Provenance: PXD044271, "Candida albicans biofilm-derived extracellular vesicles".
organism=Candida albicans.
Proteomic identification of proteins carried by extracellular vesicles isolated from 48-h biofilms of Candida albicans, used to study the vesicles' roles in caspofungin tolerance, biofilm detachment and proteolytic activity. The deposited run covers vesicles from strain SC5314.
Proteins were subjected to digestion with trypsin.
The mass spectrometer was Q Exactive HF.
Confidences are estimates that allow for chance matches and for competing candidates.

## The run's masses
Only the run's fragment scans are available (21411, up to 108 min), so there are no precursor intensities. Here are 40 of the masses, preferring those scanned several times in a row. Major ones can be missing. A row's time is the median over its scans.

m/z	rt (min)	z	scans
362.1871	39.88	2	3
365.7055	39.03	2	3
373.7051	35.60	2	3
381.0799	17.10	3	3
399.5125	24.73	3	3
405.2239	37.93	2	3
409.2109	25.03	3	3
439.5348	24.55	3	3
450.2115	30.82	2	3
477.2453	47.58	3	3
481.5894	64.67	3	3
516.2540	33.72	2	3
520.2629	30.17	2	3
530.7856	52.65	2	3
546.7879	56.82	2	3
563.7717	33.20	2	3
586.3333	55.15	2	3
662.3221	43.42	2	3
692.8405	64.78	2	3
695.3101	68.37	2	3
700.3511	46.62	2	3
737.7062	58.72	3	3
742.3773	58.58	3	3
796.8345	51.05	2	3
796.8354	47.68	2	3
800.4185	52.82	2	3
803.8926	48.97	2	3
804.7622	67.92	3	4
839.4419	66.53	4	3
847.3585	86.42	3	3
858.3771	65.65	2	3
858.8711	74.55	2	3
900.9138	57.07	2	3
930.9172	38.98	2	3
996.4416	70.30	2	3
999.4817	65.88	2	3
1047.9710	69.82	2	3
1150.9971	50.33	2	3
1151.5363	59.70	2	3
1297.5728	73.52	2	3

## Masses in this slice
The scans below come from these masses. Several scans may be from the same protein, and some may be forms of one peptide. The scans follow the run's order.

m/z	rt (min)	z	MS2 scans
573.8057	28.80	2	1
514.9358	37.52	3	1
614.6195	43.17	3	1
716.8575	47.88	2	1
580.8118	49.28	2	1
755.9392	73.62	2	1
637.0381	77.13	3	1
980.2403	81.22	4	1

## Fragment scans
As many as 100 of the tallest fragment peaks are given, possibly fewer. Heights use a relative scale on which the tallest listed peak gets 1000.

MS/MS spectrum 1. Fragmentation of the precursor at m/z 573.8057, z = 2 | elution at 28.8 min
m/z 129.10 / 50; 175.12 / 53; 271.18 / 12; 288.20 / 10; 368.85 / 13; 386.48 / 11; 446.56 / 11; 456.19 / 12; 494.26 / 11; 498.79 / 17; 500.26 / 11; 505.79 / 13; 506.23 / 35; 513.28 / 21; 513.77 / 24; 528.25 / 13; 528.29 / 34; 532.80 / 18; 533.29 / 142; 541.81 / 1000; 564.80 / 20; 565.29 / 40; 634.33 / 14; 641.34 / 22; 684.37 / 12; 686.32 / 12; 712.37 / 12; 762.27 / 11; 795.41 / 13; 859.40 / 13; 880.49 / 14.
Candidate: RINEGAAM[+15.9949]IR (0.90)
Assignments: 541.81 is p-CH4SO++; 175.12 is y(1)+; 565.29 is p-NH3++; 641.34 is b(6)+; 513.28 is b(4)+; 564.80 is p-H2O++; 634.33 is y(6)+; 859.40 is b(8)+; 795.41 is b(8)-CH4SO+; 684.37 is a(7)+; 271.18 is y(2)-NH3+; 712.37 is b(7)+; 288.20 is y(2)+

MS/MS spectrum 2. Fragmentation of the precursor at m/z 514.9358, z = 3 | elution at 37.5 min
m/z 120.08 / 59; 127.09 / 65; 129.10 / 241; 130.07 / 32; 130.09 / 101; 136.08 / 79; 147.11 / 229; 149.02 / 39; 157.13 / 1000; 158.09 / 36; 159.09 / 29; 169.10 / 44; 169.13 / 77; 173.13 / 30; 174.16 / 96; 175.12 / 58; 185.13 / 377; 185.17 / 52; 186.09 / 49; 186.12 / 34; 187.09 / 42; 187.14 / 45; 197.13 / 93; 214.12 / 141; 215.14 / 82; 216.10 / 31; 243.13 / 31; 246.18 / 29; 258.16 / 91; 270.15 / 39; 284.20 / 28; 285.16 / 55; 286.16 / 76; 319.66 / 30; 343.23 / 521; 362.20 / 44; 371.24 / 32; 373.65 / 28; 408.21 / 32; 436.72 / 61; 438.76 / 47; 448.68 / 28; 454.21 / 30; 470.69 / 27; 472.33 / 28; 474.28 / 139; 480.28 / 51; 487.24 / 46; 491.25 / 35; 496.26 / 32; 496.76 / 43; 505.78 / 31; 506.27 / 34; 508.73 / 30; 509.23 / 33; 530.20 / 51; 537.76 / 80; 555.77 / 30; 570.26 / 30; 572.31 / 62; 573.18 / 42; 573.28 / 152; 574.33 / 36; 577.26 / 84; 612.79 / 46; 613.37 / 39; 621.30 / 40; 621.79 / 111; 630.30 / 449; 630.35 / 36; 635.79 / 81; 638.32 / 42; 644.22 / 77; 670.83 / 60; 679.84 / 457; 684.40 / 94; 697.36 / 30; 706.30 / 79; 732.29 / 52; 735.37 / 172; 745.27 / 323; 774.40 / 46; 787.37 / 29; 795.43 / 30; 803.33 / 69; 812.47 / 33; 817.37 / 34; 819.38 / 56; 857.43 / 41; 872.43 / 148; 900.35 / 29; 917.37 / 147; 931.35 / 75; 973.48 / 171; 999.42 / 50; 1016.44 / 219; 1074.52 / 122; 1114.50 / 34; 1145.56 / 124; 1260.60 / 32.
Candidate: AIVNATTHYNDPVK (0.99)
Assignments: 157.13 is a(2)+; 343.23 is y(3)+; 679.84 is y(12)++; 630.30 is y(11)++; 185.13 is b(2)+; 129.10 is y(1)-H2O+; 147.11 is y(1)+; 735.37 is y(6)+; 973.48 is y(8)+; 573.28 is y(10)++; 872.43 is y(7)+; 214.12 is internal VN; 1145.56 is y(10)+; 1074.52 is y(9)+; 621.79 is y(11)-NH3++; 130.09 is y(1)-NH3+; 197.13 is internal PV; 537.76 is y(9)++; 136.08 is Y immonium; 169.13 is internal PV-CO; 572.31 is y(5)+; 436.72 is y(7)++; 670.83 is y(12)-H2O++; 285.16 is internal VNA; 530.20 is internal HYND; 186.09 is internal NA; 487.24 is y(8)++; 621.30 is y(11)-H2O++; 158.09 is internal NA-CO; 186.12 is internal VN-CO; 246.18 is y(2)+; 284.20 is b(3)+

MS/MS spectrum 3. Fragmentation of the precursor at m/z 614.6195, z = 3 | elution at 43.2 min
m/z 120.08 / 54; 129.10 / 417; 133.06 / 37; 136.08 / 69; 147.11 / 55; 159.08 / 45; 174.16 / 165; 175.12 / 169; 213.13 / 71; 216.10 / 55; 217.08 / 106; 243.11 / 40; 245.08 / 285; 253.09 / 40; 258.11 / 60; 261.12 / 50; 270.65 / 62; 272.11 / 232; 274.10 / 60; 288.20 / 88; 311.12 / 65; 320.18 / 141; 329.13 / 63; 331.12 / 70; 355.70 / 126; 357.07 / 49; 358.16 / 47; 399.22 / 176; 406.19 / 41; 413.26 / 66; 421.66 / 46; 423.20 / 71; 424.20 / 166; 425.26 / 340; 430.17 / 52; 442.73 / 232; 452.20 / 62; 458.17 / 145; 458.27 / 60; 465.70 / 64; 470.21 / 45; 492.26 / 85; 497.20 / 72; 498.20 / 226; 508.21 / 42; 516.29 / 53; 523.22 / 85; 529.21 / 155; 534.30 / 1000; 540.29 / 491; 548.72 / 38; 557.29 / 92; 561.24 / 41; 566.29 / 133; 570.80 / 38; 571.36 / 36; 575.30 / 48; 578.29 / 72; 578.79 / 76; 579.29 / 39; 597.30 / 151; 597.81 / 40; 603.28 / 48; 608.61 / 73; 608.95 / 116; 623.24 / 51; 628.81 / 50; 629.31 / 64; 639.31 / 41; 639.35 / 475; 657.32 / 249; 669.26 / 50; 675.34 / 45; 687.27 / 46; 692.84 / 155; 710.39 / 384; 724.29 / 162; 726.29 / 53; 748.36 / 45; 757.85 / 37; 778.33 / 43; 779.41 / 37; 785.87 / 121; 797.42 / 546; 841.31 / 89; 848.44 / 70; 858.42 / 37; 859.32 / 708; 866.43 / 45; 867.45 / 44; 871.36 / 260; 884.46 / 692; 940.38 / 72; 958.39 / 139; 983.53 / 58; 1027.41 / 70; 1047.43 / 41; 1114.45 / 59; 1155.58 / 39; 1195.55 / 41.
Candidate: C[+39.9949]KGEAGTGDVSSAVDHIR (0.75); alternatively another sequence or form (0.25)
Assignments: 859.32 is b(9)+; 884.46 is y(8)+; 797.42 is y(7)+; 540.29 is y(4)+; 639.35 is y(5)+; 710.39 is y(6)+; 425.26 is y(3)+; 657.32 is y(13)++; 272.11 is b(2)+; 442.73 is y(8)++; 399.22 is y(7)++; 175.12 is y(1)+; 529.21 is b(5)+; 692.84 is y(14)++; 458.17 is b(4)+; 320.18 is y(5)++; 958.39 is b(10)+; 355.70 is y(6)++; 785.87 is y(16)++; 608.95 is p-H2O+++ M+1; 841.31 is b(9)-H2O+; 288.20 is y(2)+; 492.26 is y(9)++; 523.22 is b(11)++; 578.79 is y(11)++ M+1; 608.61 is p-H2O+++; 578.29 is y(11)++; 940.38 is b(10)-H2O+; 213.13 is y(3)++; 423.20 is internal AVDH; 331.12 is internal GTGD; 1027.41 is b(11)-H2O+; 311.12 is b(3)-H2O+; 629.31 is y(12)++ M+1; 329.13 is b(3)+; 270.65 is y(4)++; 274.10 is internal TGD; 258.11 is internal GEA; 1114.45 is b(12)-H2O+; 983.53 is y(9)+; 216.10 is internal GTG; 726.29 is b(8)-H2O+; 430.17 is a(4)+; 669.26 is b(7)-H2O+; 628.81 is y(12)++; 687.27 is b(7)+; 159.08 is internal GT; 748.36 is y(15)-H2O++; 253.09 is internal DH; 1155.58 is y(11)+; 779.41 is y(7)-H2O+

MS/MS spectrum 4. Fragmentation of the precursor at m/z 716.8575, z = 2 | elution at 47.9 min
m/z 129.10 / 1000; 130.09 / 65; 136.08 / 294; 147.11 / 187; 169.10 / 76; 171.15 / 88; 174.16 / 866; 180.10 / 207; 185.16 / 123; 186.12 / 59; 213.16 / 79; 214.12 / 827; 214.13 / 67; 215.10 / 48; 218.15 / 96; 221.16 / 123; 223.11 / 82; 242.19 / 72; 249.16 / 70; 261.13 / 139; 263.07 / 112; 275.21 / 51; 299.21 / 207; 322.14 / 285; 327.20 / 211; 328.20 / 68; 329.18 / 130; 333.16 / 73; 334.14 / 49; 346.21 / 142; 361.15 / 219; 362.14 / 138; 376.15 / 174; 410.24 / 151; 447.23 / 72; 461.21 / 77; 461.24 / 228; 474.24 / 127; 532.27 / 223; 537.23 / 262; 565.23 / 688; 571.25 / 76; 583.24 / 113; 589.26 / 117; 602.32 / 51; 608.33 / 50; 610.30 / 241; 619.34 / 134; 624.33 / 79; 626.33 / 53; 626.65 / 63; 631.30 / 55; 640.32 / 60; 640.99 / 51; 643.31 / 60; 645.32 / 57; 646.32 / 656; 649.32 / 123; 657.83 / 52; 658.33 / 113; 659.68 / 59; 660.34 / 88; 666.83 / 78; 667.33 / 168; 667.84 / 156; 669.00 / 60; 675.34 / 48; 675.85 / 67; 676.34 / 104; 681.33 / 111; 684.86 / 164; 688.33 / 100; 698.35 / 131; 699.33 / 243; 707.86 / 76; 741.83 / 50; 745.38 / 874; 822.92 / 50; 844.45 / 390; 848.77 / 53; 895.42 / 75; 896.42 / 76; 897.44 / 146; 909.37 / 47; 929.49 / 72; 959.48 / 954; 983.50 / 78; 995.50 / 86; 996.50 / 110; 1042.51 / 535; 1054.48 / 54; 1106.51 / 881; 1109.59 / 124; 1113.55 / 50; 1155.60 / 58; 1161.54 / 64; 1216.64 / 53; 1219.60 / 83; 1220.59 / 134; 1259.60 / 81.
Candidate: GGVIM[+15.9949]DVVNADQAK (0.99)
Assignments: 129.10 is y(1)-H2O+; 959.48 is y(9)+; 1106.51 is y(10)+; 745.38 is y(7)+; 214.12 is b(3)+; 646.32 is y(6)+; 1042.51 is y(10)-CH4SO+; 844.45 is y(8)+; 610.30 is y(11)++; 461.24 is y(4)+; 532.27 is y(5)+; 327.20 is b(4)+; 299.21 is a(4)+; 147.11 is y(1)+; 376.15 is internal IM[+15.9949]D; 684.86 is p-CH4SO++; 410.24 is b(5)-CH4SO+; 346.21 is y(3)+; 362.14 is internal M[+15.9949]DV; 329.18 is y(3)-NH3+; 474.24 is b(5)+; 589.26 is b(6)+; 688.33 is b(7)+; 218.15 is y(2)+; 660.34 is a(7)+; 1219.60 is y(11)+; 624.33 is b(7)-CH4SO+; 461.21 is internal M[+15.9949]DVV; 571.25 is b(6)-H2O+; 328.20 is y(3)-H2O+; 130.09 is y(1)-NH3+; 186.12 is a(3)+; 1155.60 is y(11)-CH4SO+

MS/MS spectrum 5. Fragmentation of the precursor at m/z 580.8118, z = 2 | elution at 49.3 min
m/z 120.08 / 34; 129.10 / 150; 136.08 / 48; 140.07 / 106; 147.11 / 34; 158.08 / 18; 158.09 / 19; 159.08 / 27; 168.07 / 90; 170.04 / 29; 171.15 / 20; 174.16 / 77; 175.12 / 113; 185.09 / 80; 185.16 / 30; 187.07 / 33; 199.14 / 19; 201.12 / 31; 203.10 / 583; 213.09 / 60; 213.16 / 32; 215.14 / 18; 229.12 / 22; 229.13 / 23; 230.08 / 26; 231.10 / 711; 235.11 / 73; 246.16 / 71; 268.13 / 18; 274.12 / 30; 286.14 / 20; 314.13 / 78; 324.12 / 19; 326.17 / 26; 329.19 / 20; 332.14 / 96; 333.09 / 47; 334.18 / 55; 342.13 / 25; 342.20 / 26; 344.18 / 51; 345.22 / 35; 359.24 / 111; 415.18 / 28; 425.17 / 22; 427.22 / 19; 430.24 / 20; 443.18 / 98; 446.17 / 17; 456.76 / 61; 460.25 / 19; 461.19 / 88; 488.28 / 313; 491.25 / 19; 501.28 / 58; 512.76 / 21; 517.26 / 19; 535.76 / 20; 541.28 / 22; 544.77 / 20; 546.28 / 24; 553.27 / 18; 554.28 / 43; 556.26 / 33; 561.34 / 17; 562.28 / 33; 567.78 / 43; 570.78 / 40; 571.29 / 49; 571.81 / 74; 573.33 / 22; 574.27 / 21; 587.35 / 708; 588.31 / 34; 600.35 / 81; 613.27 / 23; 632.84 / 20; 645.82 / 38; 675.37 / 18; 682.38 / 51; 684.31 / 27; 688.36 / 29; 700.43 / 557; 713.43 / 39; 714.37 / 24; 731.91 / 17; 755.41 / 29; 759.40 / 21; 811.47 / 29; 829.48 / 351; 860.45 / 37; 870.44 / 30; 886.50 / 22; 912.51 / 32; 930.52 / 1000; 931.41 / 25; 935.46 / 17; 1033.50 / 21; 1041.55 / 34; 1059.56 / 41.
Candidate: TETEIVELAR (0.99)
Assignments: 930.52 is y(8)+; 231.10 is b(2)+; 587.35 is y(5)+; 203.10 is a(2)+; 700.43 is y(6)+; 829.48 is y(7)+; 488.28 is y(4)+; 175.12 is y(1)+; 359.24 is y(3)+; 443.18 is b(4)-H2O+; 332.14 is b(3)+; 461.19 is b(4)+; 314.13 is b(3)-H2O+; 571.81 is p-H2O++; 246.16 is y(2)+; 456.76 is y(8)-H2O++; 213.09 is b(2)-H2O+; 344.18 is internal TEI; 1059.56 is y(9)+; 1041.55 is y(9)-H2O+; 556.26 is b(5)-H2O+; 213.16 is internal IV; 912.51 is y(8)-H2O+; 201.12 is internal VE-CO; 185.16 is internal IV-CO; 811.47 is y(7)-H2O+; 326.17 is internal TEI-H2O; 342.20 is internal EIV; 546.28 is a(5)+; 229.13 is y(2)-NH3+; 229.12 is internal VE; 574.27 is b(5)+; 158.09 is y(1)-NH3+

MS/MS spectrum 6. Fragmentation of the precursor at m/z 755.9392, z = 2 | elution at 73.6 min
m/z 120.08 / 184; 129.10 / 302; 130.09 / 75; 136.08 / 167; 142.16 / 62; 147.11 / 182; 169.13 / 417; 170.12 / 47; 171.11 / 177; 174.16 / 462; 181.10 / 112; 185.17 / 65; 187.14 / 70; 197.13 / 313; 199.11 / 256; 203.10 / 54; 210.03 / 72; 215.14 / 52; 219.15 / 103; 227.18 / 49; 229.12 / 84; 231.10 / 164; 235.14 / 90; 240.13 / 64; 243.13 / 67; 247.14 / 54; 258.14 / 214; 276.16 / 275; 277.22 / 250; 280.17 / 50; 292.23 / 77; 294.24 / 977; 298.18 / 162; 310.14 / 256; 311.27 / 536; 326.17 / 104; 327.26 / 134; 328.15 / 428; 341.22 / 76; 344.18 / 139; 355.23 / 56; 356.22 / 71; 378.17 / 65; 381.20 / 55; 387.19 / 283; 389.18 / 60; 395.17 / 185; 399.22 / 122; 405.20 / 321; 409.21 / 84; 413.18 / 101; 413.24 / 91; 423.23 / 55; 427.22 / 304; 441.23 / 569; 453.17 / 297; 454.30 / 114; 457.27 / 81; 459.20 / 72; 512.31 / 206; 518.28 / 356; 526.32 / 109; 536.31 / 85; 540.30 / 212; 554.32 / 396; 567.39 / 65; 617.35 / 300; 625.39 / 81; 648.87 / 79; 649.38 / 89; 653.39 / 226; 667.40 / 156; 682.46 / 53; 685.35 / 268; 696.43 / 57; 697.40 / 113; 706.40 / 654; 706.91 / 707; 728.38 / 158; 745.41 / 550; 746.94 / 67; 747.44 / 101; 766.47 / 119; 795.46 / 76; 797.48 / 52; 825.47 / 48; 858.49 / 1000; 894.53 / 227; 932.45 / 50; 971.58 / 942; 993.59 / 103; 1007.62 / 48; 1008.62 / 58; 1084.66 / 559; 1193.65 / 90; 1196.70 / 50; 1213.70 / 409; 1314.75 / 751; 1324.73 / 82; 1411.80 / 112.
Candidate: VPTELLIQVIEEK (0.99)
Assignments: 858.49 is y(7)+; 971.58 is y(8)+; 1314.75 is y(11)+; 706.91 is y(12)++ M+1; 706.40 is y(12)++; 441.23 is internal PTEL; 1084.66 is y(9)+; 745.41 is y(6)+; 328.15 is internal PTE; 169.13 is a(2)+; 1213.70 is y(10)+; 554.32 is internal PTELL; 518.28 is y(4)+; 405.20 is y(3)+; 197.13 is b(2)+; 427.22 is b(4)+; 129.10 is y(1)-H2O+; 617.35 is y(5)+; 387.19 is y(3)-H2O+; 276.16 is y(2)+; 310.14 is internal PTE-H2O; 199.11 is internal PT; 894.53 is b(8)+; 653.39 is b(6)+; 258.14 is y(2)-H2O+; 540.30 is b(5)+; 512.31 is a(5)+; 147.11 is y(1)+; 171.11 is internal PT-CO; 231.10 is internal TE; 298.18 is b(3)+; 728.38 is y(6)-NH3+; 667.40 is internal PTELLI; 344.18 is internal TEL; 399.22 is a(4)+; 766.47 is b(7)+; 454.30 is internal LIQV; 697.40 is y(12)-H2O++; 1411.80 is y(12)+; 181.10 is internal PT-H2O; 326.17 is internal TEL-H2O; 993.59 is b(9)+; 747.44 is p-H2O++ M+1; 649.38 is y(11)-H2O++ M+1; 409.21 is b(4)-H2O+; 457.27 is internal TELL; 625.39 is a(6)+; 648.87 is y(11)-H2O++; 341.22 is internal IQV; 130.09 is y(1)-NH3+; 356.22 is internal ELL; 243.13 is internal EL; 746.94 is p-H2O++; 355.23 is internal LIQ; 203.10 is internal TE-CO; 215.14 is internal EL-CO; 280.17 is b(3)-H2O+; 227.18 is internal LL

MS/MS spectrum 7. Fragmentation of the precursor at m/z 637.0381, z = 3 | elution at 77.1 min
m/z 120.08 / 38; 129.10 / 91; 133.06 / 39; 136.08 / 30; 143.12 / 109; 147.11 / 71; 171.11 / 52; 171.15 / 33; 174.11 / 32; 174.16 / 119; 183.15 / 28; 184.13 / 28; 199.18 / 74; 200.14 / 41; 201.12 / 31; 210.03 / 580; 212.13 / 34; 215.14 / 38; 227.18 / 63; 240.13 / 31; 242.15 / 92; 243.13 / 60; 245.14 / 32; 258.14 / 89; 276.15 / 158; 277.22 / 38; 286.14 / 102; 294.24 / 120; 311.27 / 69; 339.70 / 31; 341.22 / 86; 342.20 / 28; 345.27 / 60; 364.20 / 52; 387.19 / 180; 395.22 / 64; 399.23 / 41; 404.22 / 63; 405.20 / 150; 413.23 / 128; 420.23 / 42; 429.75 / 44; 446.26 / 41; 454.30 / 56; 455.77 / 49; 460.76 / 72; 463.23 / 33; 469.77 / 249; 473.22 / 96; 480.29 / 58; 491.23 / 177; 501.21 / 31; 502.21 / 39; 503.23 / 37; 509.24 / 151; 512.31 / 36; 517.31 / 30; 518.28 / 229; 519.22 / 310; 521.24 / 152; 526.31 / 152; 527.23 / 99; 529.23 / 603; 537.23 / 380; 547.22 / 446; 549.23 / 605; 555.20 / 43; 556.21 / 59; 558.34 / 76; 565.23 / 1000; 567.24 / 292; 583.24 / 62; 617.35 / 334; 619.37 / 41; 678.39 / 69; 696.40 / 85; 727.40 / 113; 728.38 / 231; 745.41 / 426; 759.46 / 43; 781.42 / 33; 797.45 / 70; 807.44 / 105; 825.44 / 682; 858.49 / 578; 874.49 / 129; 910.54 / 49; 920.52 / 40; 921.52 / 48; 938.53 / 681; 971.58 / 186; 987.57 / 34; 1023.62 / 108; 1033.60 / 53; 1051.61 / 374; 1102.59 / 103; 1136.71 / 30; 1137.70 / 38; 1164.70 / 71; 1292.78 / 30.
Compared with scan 6, the neutral mass is about 398.23 Da heavier. Shared peaks include that scan's y(1)+, y(2)+, y(3)+, y(4)+, y(5)+, y(6)+, y(7)+ and y(8)+. Moved by the same mass: scan 6's b(3)+ to 696.40 (b(6)+ here), b(4)+ to 825.44 (b(7)+ here), b(5)+ to 938.53 (b(8)+ here), b(6)+ to 1051.61 (b(9)+ here), b(7)+ to 1164.70 (b(10)+ here).
Candidate: ELRVPTELLIQVIEEK (0.99)
Assignments: 825.44 is b(7)+; 938.53 is b(8)+; 858.49 is y(7)+; 745.41 is y(6)+; 1051.61 is b(9)+; 617.35 is y(5)+; 469.77 is b(8)++; 728.38 is y(6)-NH3+; 518.28 is y(4)+; 971.58 is y(8)+; 387.19 is y(3)-H2O+; 276.15 is y(2)+; 526.31 is b(9)++; 405.20 is y(3)+; 413.23 is b(7)++; 727.40 is y(6)-H2O+; 1023.62 is a(9)+; 807.44 is b(7)-H2O+; 242.15 is internal IQ; 129.10 is y(1)-H2O+; 258.14 is y(2)-H2O+; 341.22 is internal IQV; 696.40 is b(6)+; 199.18 is internal LL-CO; 460.76 is b(8)-H2O++; 147.11 is y(1)+; 1164.70 is b(10)+; 797.45 is a(7)+; 678.39 is b(6)-H2O+; 404.22 is b(7)-H2O++; 227.18 is internal LL; 243.13 is b(2)+; 480.29 is b(4)-H2O+; 454.30 is internal LIQV; 1033.60 is b(9)-H2O+; 364.20 is y(6)-H2O++; 910.54 is a(8)+; 429.75 is y(7)++; 399.23 is b(3)+; 920.52 is b(8)-H2O+; 1137.70 is a(10)+ M+1; 215.14 is a(2)+; 339.70 is b(6)-H2O++; 1136.71 is a(10)+; 517.31 is b(9)-H2O++; 342.20 is internal VIE

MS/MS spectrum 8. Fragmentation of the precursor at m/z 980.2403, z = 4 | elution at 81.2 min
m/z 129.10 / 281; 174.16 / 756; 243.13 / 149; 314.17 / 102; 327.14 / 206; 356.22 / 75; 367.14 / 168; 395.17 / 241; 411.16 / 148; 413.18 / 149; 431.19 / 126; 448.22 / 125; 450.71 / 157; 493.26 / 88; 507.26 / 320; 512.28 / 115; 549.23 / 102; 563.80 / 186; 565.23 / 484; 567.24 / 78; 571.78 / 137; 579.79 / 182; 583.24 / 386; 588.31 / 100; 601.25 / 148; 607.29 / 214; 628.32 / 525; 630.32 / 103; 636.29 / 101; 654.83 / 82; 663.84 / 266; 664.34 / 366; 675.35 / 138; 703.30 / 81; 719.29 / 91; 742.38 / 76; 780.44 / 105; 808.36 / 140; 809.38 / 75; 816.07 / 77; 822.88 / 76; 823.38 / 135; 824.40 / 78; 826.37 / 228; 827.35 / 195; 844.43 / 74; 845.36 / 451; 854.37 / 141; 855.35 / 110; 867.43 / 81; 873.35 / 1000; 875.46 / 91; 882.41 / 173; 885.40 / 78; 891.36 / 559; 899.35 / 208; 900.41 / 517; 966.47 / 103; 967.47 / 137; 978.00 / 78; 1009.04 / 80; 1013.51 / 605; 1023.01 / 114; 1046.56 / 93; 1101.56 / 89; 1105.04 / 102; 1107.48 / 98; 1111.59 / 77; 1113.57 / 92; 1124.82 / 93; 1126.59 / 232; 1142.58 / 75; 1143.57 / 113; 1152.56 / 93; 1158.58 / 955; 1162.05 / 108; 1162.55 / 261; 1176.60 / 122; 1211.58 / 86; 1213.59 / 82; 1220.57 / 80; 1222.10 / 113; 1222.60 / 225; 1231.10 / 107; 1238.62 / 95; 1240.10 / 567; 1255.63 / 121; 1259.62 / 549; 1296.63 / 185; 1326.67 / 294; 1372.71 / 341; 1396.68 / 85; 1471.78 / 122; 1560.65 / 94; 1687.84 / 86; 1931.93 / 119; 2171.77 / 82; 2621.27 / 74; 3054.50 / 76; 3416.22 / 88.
Candidate: IGHFTESQILEALGVDYIDESEVLTPADTVYHIDK (0.99)
Assignments: 1158.58 is y(10)+; 1013.51 is b(9)+; 1240.10 is y(22)++; 1259.62 is y(11)+; 628.32 is b(11)++; 900.41 is b(8)+; 664.34 is b(12)++ M+1; 1372.71 is y(12)+; 507.26 is b(9)++; 1326.67 is b(12)+; 129.10 is y(1)-H2O+; 663.84 is b(12)++; 1162.55 is y(20)++ M+1; 1126.59 is b(10)+; 563.80 is b(10)++; 1296.63 is y(23)++; 579.79 is y(10)++; 882.41 is b(8)-H2O+; 450.71 is b(8)++; 243.13 is internal LE; 675.35 is y(5)+; 1471.78 is y(13)+; 1255.63 is b(11)+; 1931.93 is y(17)+; 512.28 is y(4)+; 1023.01 is y(18)++; 1162.05 is y(20)++; 1231.10 is y(22)-H2O++; 630.32 is y(11)++; 966.47 is y(17)++; 314.17 is internal LEA; 875.46 is y(7)+; 1211.58 is y(21)++; 1687.84 is y(15)+; 1396.68 is y(25)++; 654.83 is b(12)-H2O++; 356.22 is internal ILE; 844.43 is y(15)++

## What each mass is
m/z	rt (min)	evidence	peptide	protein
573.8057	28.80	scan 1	RINEGAAM[+15.9949]IR	SNZ1
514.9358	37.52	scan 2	AIVNATTHYNDPVK	SNZ1
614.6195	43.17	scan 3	C[+39.9949]KGEAGTGDVSSAVDHIR (uncertain)	SNZ1, if the peptide is right
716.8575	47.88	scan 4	GGVIM[+15.9949]DVVNADQAK	SNZ1
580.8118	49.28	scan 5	TETEIVELAR	SNZ1
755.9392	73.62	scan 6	VPTELLIQVIEEK	SNZ1
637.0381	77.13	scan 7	ELRVPTELLIQVIEEK	SNZ1
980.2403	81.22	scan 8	IGHFTESQILEALGVDYIDESEVLTPADTVYHIDK	SNZ1

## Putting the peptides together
- Scans 1, 2, 4, 5, 6, 7 and 8: 7 peptides of pyridoxal 5'-phosphate synthase (glutamine hydrolyzing) (SNZ1, Q5AIA6). These scans cover residues 16-29, 81-115, 135-144, 176-201 and 248-261 of its 292 residues. Scan 3 may belong here too.